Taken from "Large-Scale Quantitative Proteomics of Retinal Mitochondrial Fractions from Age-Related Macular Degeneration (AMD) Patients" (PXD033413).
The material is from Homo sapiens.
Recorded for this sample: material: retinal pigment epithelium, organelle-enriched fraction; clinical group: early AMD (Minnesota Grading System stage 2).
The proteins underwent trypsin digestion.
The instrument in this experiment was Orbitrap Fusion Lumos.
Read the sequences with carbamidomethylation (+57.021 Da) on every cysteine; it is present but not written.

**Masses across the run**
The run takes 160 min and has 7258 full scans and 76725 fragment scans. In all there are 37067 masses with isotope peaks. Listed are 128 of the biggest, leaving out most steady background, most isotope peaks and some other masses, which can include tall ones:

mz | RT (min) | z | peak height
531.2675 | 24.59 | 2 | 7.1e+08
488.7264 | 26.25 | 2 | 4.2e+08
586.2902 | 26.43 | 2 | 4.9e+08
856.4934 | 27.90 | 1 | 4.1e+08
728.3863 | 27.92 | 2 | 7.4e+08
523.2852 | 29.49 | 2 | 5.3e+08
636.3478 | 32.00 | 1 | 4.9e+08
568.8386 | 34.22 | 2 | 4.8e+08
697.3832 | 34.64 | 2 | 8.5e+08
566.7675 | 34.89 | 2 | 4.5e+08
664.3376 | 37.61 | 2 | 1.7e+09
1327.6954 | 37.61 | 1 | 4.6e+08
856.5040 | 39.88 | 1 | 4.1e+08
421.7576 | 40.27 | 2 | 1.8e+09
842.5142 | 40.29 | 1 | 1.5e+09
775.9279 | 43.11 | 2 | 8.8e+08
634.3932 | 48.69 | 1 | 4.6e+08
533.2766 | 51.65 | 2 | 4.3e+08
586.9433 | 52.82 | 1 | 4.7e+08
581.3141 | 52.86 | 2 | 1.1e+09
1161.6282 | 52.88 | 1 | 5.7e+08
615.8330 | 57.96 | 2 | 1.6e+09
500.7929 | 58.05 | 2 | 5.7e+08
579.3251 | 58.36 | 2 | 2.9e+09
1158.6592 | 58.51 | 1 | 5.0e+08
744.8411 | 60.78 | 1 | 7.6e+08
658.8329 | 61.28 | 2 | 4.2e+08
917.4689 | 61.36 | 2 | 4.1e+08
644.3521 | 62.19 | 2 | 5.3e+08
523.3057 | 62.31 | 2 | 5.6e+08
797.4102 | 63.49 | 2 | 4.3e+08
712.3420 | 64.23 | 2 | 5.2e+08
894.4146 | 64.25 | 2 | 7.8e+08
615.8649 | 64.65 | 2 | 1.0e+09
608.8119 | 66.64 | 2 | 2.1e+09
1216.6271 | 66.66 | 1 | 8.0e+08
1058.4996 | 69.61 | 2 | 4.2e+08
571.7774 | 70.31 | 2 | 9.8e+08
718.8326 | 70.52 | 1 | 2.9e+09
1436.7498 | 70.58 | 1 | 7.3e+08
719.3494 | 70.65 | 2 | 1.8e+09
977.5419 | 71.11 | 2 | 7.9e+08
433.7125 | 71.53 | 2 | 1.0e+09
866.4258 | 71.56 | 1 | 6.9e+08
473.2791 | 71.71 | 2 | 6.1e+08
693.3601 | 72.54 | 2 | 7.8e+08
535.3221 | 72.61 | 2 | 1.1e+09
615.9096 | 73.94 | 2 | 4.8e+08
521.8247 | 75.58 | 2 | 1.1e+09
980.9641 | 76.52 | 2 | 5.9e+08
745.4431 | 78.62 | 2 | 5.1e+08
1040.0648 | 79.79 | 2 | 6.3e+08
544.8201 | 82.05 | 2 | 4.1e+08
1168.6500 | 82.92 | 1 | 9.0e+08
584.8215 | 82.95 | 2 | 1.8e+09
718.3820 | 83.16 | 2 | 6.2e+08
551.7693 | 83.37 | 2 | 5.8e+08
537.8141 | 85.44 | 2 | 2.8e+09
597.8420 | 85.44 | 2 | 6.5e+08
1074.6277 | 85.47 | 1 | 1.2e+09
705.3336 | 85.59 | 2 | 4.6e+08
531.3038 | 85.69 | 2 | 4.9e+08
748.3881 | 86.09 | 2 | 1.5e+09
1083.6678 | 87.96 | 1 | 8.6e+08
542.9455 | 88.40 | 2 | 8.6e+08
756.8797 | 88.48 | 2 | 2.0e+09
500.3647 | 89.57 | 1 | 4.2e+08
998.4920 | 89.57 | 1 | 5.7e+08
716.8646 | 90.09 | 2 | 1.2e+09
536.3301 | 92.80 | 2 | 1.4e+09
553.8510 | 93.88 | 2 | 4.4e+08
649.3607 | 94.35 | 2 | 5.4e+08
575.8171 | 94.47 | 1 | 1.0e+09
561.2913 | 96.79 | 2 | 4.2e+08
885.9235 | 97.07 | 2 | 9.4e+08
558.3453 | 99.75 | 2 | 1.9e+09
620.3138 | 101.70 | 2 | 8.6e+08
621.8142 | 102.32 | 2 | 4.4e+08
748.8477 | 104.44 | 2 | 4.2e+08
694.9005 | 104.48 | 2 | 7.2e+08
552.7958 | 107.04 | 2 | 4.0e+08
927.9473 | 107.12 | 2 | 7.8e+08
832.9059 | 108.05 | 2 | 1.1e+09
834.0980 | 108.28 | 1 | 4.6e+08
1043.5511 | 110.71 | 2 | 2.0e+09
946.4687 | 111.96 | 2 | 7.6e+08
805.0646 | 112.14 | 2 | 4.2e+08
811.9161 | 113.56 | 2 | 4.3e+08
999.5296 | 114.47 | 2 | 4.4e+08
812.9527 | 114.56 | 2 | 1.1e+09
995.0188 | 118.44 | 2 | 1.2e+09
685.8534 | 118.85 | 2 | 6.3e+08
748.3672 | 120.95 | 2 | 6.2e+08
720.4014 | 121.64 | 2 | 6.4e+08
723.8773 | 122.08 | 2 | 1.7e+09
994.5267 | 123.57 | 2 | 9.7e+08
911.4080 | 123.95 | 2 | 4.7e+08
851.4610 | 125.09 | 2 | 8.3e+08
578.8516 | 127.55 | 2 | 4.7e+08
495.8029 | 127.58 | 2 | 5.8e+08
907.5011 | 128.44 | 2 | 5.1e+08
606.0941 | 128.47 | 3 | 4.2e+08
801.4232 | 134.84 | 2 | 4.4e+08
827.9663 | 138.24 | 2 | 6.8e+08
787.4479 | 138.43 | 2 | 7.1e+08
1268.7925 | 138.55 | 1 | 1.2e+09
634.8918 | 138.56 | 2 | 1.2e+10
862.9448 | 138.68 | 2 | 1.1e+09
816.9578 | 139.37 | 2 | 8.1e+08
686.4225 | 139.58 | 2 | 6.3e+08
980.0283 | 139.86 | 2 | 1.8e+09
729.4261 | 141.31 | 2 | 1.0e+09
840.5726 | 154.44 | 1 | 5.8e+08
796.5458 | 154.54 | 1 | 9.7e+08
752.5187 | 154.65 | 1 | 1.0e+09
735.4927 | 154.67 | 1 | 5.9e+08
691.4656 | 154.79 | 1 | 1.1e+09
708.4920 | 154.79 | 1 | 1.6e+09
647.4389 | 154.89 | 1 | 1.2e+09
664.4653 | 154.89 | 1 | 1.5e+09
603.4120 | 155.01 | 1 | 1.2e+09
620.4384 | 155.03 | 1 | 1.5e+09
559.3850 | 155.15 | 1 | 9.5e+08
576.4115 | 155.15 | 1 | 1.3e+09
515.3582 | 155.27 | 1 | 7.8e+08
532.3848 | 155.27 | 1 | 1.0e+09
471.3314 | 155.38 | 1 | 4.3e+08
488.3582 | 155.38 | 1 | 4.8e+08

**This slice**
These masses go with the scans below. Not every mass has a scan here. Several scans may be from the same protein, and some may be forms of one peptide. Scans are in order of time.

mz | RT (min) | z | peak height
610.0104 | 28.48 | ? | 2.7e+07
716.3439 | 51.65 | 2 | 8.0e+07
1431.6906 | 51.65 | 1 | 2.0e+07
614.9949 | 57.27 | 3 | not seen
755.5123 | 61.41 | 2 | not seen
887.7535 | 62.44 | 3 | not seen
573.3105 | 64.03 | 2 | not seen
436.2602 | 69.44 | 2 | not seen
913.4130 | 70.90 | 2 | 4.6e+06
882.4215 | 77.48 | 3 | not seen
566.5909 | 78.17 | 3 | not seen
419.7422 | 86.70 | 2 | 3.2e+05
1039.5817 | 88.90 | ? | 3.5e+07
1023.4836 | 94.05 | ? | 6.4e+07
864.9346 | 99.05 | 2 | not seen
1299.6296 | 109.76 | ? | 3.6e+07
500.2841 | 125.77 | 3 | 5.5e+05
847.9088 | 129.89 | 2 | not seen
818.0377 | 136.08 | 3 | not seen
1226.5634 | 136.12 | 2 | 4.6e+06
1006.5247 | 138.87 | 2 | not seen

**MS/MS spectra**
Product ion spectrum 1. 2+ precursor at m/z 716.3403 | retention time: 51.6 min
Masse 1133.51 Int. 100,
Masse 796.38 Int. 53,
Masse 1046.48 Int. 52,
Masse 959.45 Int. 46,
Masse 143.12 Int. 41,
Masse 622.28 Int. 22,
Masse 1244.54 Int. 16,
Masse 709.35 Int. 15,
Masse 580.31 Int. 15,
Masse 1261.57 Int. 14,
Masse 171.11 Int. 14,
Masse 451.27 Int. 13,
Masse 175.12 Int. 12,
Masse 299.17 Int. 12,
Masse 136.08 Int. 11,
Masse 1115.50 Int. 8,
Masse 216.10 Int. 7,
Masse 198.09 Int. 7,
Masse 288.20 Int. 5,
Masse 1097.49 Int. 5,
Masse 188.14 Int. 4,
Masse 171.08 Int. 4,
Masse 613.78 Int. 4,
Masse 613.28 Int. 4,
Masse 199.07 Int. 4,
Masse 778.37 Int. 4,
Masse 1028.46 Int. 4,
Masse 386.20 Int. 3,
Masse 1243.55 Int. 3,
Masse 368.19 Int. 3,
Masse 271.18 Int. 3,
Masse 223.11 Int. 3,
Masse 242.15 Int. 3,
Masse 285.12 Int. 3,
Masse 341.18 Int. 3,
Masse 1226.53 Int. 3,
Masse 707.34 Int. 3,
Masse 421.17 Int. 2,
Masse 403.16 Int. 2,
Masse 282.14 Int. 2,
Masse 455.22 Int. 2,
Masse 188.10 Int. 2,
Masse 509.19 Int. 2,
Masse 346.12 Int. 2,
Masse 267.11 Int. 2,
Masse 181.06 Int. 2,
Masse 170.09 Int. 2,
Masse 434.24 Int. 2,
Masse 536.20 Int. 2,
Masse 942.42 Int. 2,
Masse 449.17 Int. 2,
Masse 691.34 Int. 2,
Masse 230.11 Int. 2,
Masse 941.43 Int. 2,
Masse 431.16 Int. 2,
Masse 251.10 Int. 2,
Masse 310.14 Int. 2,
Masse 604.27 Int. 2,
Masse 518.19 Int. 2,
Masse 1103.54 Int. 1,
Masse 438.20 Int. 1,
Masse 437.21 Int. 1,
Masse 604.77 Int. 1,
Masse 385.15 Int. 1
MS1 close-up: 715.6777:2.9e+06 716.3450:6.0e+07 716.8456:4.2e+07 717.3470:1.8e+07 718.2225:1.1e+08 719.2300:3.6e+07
Best match: GLQSSYSEEYLR
ID confidence: 99%
Fragment annotation: {"y1": 175.12, "y2": 288.20, "y3": 451.27, "y4": 580.31, "y5": 709.35, "y6": 796.38, "y7": 959.45, "y8": 1046.48, "y9": 1133.51, "y10": 1261.57, "b2": 171.11, "b3": 299.17, "b4": 386.20, "y3-NH3": 434.24, "y5-H2O": 691.34, "y6-H2O": 778.37, "y7-H2O": 941.43, "y7-NH3": 942.42, "y8-H2O": 1028.46, "y9-H2O": 1115.50, "y10-H2O": 1243.55, "y10-NH3": 1244.54, "y10-H2O(2+)": 622.28, "b3-NH3": 282.14, "b4-H2O": 368.19, "b5-H2O": 455.22, "a2": 143.12, "a3": 271.18, "precursor-H2O(2+)": 707.34, "internal-QS-CO": 188.10, "internal-QS-H2O": 198.09, "internal-QS": 216.10, "internal-SY-CO": 223.11, "internal-LQ": 242.15, "internal-SY": 251.10, "internal-SEE": 346.12, "internal-YSEE": 509.19, "imm. Y": 136.08}

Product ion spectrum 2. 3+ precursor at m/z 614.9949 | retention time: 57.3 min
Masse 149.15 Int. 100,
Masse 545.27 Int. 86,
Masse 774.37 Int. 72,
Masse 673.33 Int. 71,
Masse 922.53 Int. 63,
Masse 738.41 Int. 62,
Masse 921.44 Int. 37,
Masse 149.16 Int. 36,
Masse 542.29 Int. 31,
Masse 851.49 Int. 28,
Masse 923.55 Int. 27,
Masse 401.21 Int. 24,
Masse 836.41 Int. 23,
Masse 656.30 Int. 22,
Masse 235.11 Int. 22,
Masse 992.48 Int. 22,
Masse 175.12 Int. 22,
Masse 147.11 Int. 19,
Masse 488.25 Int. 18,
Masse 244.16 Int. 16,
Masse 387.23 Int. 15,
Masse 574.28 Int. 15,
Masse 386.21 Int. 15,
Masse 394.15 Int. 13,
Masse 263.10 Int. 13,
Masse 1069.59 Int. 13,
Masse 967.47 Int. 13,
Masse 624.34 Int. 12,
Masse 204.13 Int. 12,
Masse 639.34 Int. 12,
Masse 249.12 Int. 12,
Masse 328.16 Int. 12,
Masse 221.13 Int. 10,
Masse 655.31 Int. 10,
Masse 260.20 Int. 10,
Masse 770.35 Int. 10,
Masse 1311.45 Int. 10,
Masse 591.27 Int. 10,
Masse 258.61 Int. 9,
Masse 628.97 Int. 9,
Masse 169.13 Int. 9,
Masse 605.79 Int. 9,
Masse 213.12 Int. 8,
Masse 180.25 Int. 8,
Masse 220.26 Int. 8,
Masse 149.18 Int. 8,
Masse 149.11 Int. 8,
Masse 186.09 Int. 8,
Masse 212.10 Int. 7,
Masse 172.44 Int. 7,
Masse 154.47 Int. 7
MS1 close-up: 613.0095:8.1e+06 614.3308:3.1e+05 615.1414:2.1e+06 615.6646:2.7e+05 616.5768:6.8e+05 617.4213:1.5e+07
Best match: KVANEPVLAFTQGSPER
ID confidence: 99%
Fragment annotation: {"y1": 175.12, "y3": 401.21, "y4": 488.25, "y5": 545.27, "y6": 673.33, "y7": 774.37, "y8": 921.44, "y9": 992.48, "b5": 542.29, "b6": 639.34, "b7": 738.41, "b8": 851.49, "b9": 922.53, "b10": 1069.59, "y6-H2O": 655.31, "y6-NH3": 656.30, "y6-H2O(2+)": 328.16, "internal-AN": 186.09, "internal-FT-CO": 221.13, "internal-FT": 249.12}

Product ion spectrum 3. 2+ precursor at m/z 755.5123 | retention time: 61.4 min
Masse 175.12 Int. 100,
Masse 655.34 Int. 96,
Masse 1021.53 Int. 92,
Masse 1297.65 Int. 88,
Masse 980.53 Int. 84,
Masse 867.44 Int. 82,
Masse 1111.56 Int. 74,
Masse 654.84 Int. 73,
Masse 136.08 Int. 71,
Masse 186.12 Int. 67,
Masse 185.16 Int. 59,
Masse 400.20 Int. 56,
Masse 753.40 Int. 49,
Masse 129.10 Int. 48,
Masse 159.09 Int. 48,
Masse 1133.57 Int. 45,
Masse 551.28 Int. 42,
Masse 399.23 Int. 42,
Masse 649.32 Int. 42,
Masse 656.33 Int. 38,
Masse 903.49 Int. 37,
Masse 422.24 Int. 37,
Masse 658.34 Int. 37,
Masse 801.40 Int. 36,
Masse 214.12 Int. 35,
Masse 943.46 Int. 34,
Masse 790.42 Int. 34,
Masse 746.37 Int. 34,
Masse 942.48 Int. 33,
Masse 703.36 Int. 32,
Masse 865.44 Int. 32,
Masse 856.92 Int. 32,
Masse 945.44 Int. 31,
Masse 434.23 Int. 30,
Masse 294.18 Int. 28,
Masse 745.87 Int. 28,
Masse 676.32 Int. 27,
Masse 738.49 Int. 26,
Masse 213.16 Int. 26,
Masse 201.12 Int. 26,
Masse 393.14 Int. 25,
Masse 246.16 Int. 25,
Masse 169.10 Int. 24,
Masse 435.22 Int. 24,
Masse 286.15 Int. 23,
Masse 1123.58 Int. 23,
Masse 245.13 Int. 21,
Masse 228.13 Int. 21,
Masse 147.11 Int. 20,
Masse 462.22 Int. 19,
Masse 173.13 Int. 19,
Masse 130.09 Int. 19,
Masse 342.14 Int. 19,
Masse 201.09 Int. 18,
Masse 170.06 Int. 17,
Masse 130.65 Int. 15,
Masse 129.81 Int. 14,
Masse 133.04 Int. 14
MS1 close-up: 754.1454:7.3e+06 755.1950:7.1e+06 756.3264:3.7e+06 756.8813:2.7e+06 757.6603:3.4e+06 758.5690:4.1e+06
Best match: not identified

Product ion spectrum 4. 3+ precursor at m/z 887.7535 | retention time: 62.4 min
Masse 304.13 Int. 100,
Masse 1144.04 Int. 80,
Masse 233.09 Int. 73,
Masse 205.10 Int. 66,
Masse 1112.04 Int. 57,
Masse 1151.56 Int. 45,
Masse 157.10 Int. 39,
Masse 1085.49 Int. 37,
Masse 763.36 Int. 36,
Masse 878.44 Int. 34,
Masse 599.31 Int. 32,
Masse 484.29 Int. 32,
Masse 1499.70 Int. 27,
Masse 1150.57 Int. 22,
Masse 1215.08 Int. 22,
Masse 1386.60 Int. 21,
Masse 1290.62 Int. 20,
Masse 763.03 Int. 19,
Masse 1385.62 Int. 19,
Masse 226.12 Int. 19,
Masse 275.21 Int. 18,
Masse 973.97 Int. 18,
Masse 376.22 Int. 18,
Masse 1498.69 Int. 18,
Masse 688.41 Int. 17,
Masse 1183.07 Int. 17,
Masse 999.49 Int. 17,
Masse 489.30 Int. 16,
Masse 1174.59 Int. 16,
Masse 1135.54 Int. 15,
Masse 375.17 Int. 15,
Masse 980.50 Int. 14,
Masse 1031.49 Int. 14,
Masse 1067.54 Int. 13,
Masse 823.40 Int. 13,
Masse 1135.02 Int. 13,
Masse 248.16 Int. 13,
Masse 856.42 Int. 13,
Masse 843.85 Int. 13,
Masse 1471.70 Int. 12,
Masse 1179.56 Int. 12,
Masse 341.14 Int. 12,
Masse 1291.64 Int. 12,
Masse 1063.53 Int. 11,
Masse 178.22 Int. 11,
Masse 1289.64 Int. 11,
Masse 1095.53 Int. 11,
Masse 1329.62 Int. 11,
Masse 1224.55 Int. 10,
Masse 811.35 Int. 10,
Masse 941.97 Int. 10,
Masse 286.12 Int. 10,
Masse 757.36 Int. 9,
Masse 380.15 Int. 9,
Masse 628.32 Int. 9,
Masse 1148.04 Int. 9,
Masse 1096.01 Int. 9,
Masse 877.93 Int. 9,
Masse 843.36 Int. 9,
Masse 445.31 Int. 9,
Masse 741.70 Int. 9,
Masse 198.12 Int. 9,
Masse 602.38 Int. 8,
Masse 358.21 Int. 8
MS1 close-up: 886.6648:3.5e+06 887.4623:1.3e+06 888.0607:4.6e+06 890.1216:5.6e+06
Best match: TMAAPQDSLRPGEEDEGM[Oxidation]QLLQTK
ID confidence: 90%
Fragment annotation: {"y2": 248.16, "y3": 376.22, "y4": 489.30, "y5": 602.38, "y9": 1063.53, "y17(2+)": 973.97, "y18(2+)": 1031.49, "y19(2+)": 1095.53, "y20(2+)": 1144.04, "y21(2+)": 1179.56, "y22(2+)": 1215.08, "b2": 233.09, "b3": 304.13, "b4": 375.17, "y3-H2O": 358.21, "y17-CH4SO(2+)": 941.97, "y18-CH4SO(2+)": 999.49, "y20-CH4SO(2+)": 1112.04, "y20-NH3(2+)": 1135.54, "y22-CH4SO(2+)": 1183.07, "b3-H2O": 286.12, "b11-H2O": 1150.57, "b21-NH3(2+)": 1135.02, "a2": 205.10, "internal-PQ-CO": 198.12, "internal-PQ": 226.12, "internal-PQD": 341.14}
Likely also present: RIVDDWANDGWGLKK, 2+, precursor 886.96. Ions: y2 275.21, y4 445.31, b4 484.29, b5 599.31, y6 688.41, b7 856.42, y10 1174.59, b12 1385.62

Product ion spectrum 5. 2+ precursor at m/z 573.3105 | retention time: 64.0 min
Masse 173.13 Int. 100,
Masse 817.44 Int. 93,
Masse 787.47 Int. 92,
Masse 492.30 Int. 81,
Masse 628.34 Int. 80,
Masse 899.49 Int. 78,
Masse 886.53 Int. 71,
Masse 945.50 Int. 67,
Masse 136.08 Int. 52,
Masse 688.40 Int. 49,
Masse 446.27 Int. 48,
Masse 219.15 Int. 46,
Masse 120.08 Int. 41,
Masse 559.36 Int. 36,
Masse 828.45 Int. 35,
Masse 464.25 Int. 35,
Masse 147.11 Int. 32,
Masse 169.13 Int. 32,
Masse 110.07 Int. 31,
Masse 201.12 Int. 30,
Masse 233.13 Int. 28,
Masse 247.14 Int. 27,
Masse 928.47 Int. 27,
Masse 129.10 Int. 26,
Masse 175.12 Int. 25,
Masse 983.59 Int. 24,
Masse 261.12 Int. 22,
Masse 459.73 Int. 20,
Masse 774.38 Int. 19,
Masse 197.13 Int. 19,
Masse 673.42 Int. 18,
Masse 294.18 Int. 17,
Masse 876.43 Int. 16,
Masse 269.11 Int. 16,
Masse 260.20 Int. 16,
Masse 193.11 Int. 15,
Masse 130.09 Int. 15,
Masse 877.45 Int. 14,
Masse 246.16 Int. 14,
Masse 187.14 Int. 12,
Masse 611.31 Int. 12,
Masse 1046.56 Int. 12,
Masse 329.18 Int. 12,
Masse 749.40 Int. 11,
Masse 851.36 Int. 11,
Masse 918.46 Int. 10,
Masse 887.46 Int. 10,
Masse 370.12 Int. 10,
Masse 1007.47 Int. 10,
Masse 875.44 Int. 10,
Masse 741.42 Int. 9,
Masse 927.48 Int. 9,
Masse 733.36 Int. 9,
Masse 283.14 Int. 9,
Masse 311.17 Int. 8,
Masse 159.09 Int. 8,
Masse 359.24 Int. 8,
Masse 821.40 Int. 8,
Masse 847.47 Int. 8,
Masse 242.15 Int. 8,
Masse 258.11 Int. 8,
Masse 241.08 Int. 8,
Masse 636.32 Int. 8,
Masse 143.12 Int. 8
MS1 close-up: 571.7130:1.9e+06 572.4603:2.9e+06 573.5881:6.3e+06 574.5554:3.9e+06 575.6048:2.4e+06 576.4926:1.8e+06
Best match: SLQEELSLAR
ID confidence: 99%
Fragment annotation: {"y1": 175.12, "y2": 246.16, "y3": 359.24, "y4": 446.27, "y5": 559.36, "y6": 688.40, "y7": 817.44, "y8": 945.50, "b2": 201.12, "b3": 329.18, "y8-H2O": 927.48, "y8-NH3": 928.47, "y8-H2O(2+)": 464.25, "b3-H2O": 311.17, "a2": 173.13}
Likely also present: YPVNSVNILK, 2+, precursor 573.83. Ions: y1 147.11, y2 260.20, b2 261.12, y6 673.42, b7 774.38, y7 787.47, y8 886.53, b8 887.46, y9 983.59

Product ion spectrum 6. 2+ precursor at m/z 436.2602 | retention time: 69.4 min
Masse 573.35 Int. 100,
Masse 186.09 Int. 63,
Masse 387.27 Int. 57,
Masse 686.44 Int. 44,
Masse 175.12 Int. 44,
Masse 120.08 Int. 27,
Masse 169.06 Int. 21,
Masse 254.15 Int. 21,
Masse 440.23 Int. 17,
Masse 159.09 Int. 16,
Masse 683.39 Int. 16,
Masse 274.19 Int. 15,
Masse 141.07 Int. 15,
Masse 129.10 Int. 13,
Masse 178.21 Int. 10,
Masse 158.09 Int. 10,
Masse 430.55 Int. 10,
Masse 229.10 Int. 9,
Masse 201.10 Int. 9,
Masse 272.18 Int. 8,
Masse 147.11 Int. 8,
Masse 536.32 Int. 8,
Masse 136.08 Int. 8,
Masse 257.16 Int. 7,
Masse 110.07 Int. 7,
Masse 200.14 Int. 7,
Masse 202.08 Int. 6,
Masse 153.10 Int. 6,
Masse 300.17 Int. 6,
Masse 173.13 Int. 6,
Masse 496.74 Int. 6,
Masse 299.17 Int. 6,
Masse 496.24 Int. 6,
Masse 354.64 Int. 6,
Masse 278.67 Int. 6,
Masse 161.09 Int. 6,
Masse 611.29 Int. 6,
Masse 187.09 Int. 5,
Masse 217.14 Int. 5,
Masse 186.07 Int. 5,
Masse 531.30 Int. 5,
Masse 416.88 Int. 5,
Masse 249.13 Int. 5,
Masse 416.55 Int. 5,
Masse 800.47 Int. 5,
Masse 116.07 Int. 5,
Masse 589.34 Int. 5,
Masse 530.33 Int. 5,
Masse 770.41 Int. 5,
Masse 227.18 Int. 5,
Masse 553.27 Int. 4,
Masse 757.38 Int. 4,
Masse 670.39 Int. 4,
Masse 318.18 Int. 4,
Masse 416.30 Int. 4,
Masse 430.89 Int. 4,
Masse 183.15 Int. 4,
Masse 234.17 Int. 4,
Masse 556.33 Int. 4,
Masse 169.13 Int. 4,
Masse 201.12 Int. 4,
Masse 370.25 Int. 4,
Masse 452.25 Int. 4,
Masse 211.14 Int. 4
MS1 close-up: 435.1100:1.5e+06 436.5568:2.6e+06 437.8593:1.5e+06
Best match: ANIWLVR
ID confidence: 99%
Fragment annotation: {"y1": 175.12, "y2": 274.19, "y3": 387.27, "y4": 573.35, "y5": 686.44, "y6": 800.47, "b2": 186.09, "b3": 299.17, "y2-NH3": 257.16, "y3-NH3": 370.25, "y4-NH3": 556.33, "y4-NH3(2+)": 278.67, "b2-NH3": 169.06, "a2": 158.09, "internal-IW-CO": 272.18, "internal-IW": 300.17, "imm. W": 159.09}

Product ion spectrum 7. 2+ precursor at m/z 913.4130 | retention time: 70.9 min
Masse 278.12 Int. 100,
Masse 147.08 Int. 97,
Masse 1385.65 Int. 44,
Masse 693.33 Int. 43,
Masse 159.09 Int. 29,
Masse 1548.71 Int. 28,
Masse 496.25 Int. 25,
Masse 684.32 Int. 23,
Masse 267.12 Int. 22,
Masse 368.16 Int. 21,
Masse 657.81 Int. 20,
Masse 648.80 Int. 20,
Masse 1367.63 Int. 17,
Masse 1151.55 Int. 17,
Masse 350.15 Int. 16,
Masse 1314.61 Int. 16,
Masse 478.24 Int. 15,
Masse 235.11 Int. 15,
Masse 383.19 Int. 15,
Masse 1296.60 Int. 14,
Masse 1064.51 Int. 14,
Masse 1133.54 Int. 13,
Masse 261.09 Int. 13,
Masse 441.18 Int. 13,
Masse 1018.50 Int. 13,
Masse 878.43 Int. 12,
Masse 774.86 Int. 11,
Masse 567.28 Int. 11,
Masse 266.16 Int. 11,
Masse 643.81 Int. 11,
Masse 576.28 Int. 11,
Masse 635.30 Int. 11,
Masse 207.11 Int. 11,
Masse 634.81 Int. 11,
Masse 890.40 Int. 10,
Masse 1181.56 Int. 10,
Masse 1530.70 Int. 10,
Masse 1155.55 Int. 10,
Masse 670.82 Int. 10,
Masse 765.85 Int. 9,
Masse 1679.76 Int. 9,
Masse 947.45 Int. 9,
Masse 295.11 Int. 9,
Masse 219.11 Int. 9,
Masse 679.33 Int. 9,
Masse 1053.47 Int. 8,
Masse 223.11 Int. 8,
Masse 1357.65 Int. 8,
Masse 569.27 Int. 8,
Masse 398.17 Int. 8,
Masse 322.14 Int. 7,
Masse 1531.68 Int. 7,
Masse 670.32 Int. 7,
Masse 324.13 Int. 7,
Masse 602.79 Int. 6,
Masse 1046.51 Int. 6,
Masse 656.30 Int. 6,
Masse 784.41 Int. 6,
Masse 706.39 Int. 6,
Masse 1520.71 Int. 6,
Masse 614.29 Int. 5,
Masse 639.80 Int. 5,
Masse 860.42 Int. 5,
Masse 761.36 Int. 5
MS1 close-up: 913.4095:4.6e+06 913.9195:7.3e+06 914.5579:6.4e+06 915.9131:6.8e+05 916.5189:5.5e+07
Best match: ETHKPLGDWSYAYMQ
ID confidence: 99%
Fragment annotation: {"y1": 147.08, "y2": 278.12, "y3": 441.18, "b3": 368.16, "b4": 496.25, "b6": 706.39, "b8": 878.43, "b9": 1064.51, "b10": 1151.55, "b10(2+)": 576.28, "b11": 1314.61, "b11(2+)": 657.81, "b12": 1385.65, "b12(2+)": 693.33, "b13": 1548.71, "b13(2+)": 774.86, "b14": 1679.76, "y2-NH3": 261.09, "b3-H2O": 350.15, "b4-H2O": 478.24, "b8-H2O": 860.42, "b9-H2O": 1046.51, "b10-H2O": 1133.54, "b10-H2O(2+)": 567.28, "b11-H2O": 1296.60, "b11-H2O(2+)": 648.80, "b12-H2O": 1367.63, "b12-H2O(2+)": 684.32, "b13-H2O": 1530.70, "b13-NH3": 1531.68, "b13-H2O(2+)": 765.85, "a12": 1357.65, "a13": 1520.71, "internal-YA-CO": 207.11, "internal-YA": 235.11, "internal-HK": 266.16, "internal-YM-CO": 267.12, "internal-YM": 295.11, "internal-PLGD": 383.19, "internal-YAY": 398.17, "internal-PLGDW": 569.27, "internal-PLGDWS": 656.30, "imm. W": 159.09}

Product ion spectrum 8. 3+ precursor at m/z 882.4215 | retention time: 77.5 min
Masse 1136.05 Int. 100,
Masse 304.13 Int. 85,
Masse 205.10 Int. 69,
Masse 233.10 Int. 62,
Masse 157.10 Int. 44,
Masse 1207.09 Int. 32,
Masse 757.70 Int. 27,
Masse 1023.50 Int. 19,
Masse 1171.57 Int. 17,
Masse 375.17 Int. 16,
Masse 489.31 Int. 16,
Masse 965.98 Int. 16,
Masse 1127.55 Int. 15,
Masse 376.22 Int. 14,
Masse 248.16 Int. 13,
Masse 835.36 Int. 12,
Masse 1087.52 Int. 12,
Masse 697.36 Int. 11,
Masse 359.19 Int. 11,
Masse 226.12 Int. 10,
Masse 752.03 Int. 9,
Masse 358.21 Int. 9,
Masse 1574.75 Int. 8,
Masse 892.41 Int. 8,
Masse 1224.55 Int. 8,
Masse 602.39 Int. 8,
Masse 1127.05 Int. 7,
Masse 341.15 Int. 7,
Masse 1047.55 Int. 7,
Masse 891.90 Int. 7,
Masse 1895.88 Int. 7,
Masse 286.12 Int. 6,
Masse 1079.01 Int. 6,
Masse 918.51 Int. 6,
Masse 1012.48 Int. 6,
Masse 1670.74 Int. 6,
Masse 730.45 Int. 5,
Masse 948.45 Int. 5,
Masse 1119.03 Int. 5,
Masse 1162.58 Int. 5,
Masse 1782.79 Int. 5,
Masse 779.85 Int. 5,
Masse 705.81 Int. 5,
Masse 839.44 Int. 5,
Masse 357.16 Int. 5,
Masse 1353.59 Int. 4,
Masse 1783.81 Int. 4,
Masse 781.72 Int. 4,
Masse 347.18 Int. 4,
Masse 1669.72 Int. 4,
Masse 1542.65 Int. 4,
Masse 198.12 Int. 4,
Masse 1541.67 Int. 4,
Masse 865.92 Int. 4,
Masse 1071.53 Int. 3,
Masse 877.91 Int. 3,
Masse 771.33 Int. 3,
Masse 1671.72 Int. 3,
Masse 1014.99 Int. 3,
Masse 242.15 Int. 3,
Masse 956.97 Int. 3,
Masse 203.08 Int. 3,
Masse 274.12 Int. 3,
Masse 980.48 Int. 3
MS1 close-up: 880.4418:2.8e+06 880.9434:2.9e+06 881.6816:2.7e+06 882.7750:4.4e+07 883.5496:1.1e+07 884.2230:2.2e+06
Relative to scan 4, this peptide measures about 16.00 Da lighter. Shared peaks include scan 4's b2, b3, b4, y2, y3, y4 and y5. Shifted by that mass, divided by the ion's charge: that scan's y9 to 1047.55, y17(2+) to 965.98, y18(2+) to 1023.50, y19(2+) to 1087.52, y20(2+) to 1136.05.
Best match: TMAAPQDSLRPGEEDEGMQLLQTK
ID confidence: 99%
Fragment annotation: {"y2": 248.16, "y3": 376.22, "y4": 489.31, "y5": 602.39, "y6": 730.45, "y8": 918.51, "y9": 1047.55, "y10": 1162.58, "y14": 1574.75, "y15(2+)": 865.92, "y17(2+)": 965.98, "y18(2+)": 1023.50, "y19(2+)": 1087.52, "y20(2+)": 1136.05, "y21(2+)": 1171.57, "y22(2+)": 1207.09, "b2": 233.10, "b3": 304.13, "b4": 375.17, "b10": 1071.53, "y3-H2O": 358.21, "y3-NH3": 359.19, "y18-NH3(2+)": 1014.99, "y19-NH3(2+)": 1079.01, "y20-H2O(2+)": 1127.05, "y20-NH3(2+)": 1127.55, "b3-H2O": 286.12, "b4-H2O": 357.16, "a2": 205.10, "a4": 347.18, "internal-PQ-CO": 198.12, "internal-MA": 203.08, "internal-PQ": 226.12, "internal-QL": 242.15, "internal-MAA": 274.12, "internal-PQD": 341.15, "internal-PQDSLR": 697.36}

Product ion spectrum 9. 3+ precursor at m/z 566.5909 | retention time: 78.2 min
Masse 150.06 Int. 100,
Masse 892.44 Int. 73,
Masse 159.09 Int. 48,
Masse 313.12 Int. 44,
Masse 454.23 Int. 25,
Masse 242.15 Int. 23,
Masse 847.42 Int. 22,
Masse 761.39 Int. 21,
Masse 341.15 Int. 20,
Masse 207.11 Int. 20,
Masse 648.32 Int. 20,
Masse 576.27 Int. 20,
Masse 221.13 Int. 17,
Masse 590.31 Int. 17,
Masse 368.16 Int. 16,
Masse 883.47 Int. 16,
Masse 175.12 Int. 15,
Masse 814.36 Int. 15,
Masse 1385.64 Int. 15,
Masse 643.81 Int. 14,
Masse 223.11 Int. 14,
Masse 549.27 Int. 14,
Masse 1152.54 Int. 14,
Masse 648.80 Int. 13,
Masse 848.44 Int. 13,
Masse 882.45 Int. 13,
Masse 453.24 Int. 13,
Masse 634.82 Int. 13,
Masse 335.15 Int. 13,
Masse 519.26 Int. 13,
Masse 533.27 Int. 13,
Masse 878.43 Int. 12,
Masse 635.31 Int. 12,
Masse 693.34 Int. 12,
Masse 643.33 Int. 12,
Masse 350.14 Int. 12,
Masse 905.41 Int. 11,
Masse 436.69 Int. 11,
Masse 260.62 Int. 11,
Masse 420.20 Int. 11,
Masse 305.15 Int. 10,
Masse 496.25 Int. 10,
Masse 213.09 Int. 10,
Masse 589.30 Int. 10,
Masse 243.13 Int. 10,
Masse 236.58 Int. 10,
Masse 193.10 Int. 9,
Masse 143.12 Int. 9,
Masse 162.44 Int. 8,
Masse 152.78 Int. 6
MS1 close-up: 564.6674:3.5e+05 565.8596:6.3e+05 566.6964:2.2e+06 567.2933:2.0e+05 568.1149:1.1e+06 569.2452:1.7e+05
Relative to scan 7, the neutral mass is about 128.06 Da lighter. The peaks in common include that scan's b3, b4, b8, b10(2+) and b12. Moved by the same mass: that scan's y2 to 150.06 (y1 here), y3 to 313.12 (y2 here).
Best match: ETHKPLGDWSYAYM
ID confidence: 90%
Fragment annotation: {"y1": 150.06, "y2": 313.12, "b3": 368.16, "b4": 496.25, "b8": 878.43, "b10(2+)": 576.27, "b12": 1385.64, "b2-H2O": 213.09, "b3-H2O": 350.14, "b11-H2O(2+)": 648.80, "imm. W": 159.09}

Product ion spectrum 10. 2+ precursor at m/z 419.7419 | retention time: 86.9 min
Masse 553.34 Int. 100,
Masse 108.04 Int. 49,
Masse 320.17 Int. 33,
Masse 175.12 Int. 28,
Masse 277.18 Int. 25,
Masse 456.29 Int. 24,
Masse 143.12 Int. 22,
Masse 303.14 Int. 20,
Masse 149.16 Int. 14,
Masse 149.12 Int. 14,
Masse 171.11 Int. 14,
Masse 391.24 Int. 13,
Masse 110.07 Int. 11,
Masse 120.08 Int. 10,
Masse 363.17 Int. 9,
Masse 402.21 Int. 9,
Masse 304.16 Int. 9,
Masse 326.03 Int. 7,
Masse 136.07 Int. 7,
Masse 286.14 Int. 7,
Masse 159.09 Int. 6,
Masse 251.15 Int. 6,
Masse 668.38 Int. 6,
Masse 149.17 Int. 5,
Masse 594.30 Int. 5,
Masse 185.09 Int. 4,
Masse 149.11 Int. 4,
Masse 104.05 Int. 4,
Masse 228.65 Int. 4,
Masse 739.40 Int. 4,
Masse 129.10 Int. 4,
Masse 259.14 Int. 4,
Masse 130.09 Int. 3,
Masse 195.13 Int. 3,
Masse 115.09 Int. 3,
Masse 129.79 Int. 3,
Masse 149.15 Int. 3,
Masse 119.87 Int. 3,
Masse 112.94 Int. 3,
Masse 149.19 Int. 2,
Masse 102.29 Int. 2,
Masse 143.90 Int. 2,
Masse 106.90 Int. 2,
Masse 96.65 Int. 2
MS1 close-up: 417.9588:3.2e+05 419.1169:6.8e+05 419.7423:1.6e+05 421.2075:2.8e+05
Best match: DGLPALPR
ID confidence: 80%
Fragment annotation: {"y1": 175.12, "y4": 456.29, "y4(2+)": 228.65, "y5": 553.34, "y5(2+)": 277.18, "b3": 286.14}

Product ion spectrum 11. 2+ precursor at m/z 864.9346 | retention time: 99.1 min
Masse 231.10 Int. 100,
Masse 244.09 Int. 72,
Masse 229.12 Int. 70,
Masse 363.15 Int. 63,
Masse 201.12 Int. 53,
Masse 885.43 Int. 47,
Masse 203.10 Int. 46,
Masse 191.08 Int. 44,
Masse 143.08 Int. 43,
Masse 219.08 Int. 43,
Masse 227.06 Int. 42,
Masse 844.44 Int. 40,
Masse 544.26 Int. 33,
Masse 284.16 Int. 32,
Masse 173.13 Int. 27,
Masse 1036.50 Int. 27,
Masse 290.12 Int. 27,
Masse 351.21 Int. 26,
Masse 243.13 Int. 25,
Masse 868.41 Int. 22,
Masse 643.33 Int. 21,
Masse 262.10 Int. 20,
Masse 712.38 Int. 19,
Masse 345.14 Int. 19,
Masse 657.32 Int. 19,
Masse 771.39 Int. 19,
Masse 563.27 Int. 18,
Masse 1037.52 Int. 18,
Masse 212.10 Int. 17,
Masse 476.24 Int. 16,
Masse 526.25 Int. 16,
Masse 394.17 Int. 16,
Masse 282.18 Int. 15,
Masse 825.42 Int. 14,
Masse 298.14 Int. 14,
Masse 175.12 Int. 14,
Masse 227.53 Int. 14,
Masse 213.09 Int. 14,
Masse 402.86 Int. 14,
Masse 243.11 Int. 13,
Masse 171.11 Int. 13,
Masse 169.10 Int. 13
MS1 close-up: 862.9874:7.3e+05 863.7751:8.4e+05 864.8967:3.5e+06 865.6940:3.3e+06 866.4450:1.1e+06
Best match: VELSDVQNPAISITEN
ID confidence: 99%
Fragment annotation: {"y2": 262.10, "y3": 363.15, "y4": 476.24, "y5": 563.27, "y8": 844.44, "b2": 229.12, "b5": 544.26, "b6": 643.33, "b7": 771.39, "b8": 885.43, "y2-H2O": 244.09, "y3-H2O": 345.14, "b5-H2O": 526.25, "b8-NH3": 868.41, "b10-NH3": 1036.50, "a2": 201.12, "internal-PA": 169.10, "internal-TE-CO": 203.10, "internal-NP": 212.10, "internal-TE-H2O": 213.09, "internal-TE": 231.10, "internal-QN": 243.11, "internal-EL": 243.13, "internal-PAI": 282.18}

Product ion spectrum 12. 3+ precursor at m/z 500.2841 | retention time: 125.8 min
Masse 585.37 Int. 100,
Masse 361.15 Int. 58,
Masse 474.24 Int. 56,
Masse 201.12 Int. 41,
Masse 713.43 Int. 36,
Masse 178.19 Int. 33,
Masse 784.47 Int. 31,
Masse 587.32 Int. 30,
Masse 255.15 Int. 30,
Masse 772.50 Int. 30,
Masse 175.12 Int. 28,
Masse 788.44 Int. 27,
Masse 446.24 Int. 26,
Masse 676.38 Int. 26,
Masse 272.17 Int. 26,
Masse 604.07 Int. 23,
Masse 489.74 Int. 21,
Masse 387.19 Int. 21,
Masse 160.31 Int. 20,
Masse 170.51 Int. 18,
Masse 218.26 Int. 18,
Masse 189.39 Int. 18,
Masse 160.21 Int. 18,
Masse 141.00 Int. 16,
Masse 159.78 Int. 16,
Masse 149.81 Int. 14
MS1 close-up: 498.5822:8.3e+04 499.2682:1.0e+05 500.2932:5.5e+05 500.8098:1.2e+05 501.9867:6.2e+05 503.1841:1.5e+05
Best match: CSLLLQAQSLLPR
ID confidence: 99%
Fragment annotation: {"y1": 175.12, "y2": 272.17, "y5": 585.37, "y6": 713.43, "y7": 784.47, "b3": 361.15, "b4": 474.24, "b5": 587.32, "y2-NH3": 255.15, "a4": 446.24, "internal-SL": 201.12}

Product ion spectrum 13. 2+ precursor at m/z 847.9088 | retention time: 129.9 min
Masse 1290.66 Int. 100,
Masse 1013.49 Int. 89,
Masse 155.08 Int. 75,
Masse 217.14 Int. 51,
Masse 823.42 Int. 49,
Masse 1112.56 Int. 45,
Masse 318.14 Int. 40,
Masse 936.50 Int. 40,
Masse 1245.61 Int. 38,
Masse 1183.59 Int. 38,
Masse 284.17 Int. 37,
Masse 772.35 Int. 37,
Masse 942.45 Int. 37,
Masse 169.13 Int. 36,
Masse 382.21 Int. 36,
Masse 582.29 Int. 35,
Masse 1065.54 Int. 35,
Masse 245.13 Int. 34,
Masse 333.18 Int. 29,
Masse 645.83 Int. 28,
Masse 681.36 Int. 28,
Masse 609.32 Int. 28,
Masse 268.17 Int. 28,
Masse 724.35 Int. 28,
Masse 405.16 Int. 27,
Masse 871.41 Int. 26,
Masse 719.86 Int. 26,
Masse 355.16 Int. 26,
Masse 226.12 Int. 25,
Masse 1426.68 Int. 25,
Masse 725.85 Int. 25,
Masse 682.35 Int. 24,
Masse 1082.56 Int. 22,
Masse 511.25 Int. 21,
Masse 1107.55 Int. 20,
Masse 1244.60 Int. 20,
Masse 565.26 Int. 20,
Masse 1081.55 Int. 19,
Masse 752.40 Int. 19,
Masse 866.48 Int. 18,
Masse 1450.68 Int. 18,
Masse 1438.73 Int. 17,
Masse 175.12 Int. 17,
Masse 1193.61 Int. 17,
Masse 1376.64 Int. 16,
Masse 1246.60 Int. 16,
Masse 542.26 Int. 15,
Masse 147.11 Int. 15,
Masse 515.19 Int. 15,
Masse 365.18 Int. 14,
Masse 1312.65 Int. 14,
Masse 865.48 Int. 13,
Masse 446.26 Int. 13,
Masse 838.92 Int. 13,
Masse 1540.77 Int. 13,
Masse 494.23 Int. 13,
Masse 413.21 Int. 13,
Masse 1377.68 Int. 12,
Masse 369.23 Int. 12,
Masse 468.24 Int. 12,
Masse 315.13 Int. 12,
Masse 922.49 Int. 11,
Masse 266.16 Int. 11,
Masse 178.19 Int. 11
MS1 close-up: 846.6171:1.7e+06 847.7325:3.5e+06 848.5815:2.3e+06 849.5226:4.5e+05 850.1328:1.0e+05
Best match: LMCPQEIVDYIADK
ID confidence: 99%
Fragment annotation: {"y1": 147.11, "y3": 333.18, "y4": 446.26, "y5": 609.32, "y6": 724.35, "y7": 823.42, "y8": 936.50, "y9": 1065.54, "y10": 1193.61, "y11": 1290.66, "y11(2+)": 645.83, "y12": 1450.68, "y12(2+)": 725.85, "b2": 245.13, "b3": 405.16, "a2": 217.14, "internal-PQE": 355.16, "internal-CPQE": 515.19}

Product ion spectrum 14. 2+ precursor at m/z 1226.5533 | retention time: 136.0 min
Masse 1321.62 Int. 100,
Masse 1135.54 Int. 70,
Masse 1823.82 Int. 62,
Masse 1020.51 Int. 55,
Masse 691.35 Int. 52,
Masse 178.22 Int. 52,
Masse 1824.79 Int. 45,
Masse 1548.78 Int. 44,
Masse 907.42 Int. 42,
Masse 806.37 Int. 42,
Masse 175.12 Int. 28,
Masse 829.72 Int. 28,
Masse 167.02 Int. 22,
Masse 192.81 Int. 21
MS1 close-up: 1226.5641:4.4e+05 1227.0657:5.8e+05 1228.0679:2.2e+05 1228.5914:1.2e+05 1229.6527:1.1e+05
Best match: GQWGTVCDNLWDLTDASVVCR
ID confidence: 90%
Fragment annotation: {"y1": 175.12, "y6": 691.35, "y7": 806.37, "y8": 907.42, "y9": 1020.51, "y10": 1135.54, "y11": 1321.62, "y13": 1548.78, "y15": 1823.82}

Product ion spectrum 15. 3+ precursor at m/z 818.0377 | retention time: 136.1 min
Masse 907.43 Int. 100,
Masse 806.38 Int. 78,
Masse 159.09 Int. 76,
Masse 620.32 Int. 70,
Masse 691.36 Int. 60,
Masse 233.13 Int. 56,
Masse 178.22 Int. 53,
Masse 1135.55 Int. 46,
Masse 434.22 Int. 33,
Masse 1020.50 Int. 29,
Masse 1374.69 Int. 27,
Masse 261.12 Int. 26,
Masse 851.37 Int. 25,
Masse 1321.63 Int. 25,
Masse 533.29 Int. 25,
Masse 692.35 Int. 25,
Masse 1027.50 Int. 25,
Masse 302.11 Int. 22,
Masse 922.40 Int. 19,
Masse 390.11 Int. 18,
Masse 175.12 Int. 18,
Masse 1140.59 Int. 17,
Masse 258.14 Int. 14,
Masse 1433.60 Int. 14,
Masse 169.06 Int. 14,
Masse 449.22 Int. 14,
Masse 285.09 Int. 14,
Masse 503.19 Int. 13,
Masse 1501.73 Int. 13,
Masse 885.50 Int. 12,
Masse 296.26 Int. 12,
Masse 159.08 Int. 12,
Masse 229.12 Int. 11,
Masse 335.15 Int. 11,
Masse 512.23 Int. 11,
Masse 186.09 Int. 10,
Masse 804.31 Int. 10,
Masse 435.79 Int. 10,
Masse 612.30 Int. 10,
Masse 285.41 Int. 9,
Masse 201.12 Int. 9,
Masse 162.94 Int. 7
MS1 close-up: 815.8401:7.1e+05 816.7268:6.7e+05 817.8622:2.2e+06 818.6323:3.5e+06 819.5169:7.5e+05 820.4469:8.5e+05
Same neutral mass as scan 14, in a different charge state and at about the same time. The peaks in common include scan 14's y1, y6, y7, y8, y9, y10 and y11.
Best match: GQWGTVCDNLWDLTDASVVCR
ID confidence: 99%
Fragment annotation: {"y1": 175.12, "y2": 335.15, "y3": 434.22, "y4": 533.29, "y5": 620.32, "y6": 691.36, "y7": 806.38, "y8": 907.43, "y9": 1020.50, "y10": 1135.55, "y11": 1321.63, "b2": 186.09, "b2-NH3": 169.06, "b5-H2O": 512.23, "internal-GT": 159.08, "internal-TV": 201.12, "internal-DL": 229.12, "internal-GTV": 258.14, "internal-WD": 302.11, "internal-CDN": 390.11, "internal-CDNL": 503.19, "imm. W": 159.09}

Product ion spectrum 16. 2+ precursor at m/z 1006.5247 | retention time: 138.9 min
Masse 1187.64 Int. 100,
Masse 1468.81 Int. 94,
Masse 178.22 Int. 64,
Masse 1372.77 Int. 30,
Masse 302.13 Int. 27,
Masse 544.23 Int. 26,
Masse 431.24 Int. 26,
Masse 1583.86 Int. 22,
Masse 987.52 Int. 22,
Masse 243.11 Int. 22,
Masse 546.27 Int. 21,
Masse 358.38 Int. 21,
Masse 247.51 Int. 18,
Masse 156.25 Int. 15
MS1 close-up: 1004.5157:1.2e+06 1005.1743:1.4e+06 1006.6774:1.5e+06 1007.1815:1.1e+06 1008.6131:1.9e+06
Best match: SDVQNPAISITENVLHFK
ID confidence: 90%
Fragment annotation: {"y3": 431.24, "y8": 987.52, "y10": 1187.64, "y13": 1468.81, "b3": 302.13, "b5": 544.23, "internal-QN": 243.11}

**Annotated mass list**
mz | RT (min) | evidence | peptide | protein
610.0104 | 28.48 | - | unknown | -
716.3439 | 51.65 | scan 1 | GLQSSYSEEYLR | STRA6
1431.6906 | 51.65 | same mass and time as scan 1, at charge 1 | GLQSSYSEEYLR | STRA6
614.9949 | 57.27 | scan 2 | KVANEPVLAFTQGSPER | ALDH4A1
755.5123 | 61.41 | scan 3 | unknown | -
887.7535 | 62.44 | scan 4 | TMAAPQDSLRPGEEDEGM[Oxidation]QLLQTK | STRA6
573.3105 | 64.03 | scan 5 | SLQEELSLAR | GOLGB1
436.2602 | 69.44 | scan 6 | ANIWLVR | MBLAC2
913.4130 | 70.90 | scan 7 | ETHKPLGDWSYAYMQ | ALDH4A1
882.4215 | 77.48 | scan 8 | TMAAPQDSLRPGEEDEGMQLLQTK | STRA6
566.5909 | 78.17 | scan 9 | ETHKPLGDWSYAYM | ALDH4A1
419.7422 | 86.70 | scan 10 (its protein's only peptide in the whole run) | DGLPALPR (uncertain) | LIF, if the peptide is right (rests on one peptide)
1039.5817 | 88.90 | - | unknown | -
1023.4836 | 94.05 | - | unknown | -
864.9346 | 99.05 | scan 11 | VELSDVQNPAISITEN | HACD3
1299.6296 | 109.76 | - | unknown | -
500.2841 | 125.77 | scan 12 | CSLLLQAQSLLPR | STRA6
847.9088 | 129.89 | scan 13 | LMCPQEIVDYIADK | NDUFAB1
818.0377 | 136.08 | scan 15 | GQWGTVCDNLWDLTDASVVCR | LGALS3BP
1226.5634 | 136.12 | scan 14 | GQWGTVCDNLWDLTDASVVCR | LGALS3BP
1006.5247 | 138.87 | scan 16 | SDVQNPAISITENVLHFK | HACD3

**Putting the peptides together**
- Scans 1, 4, 8 and 12: 3 peptides of Receptor for retinol uptake STRA6 (STRA6, Q9BX79). These scans cover residues 241-252 and 585-621 of its 667 residues.
- Scans 2, 7 and 9: 3 peptides of Delta-1-pyrroline-5-carboxylate dehydrogenase, mitochondrial (ALDH4A1, P30038). These scans cover residues 31-47 and 549-563 of its 563 residues.
- Scans 11 and 16: 2 peptides of Very-long-chain (3R)-3-hydroxyacyl-CoA dehydratase 3 (HACD3, Q9P035). These scans cover residues 23-43 of its 362 residues.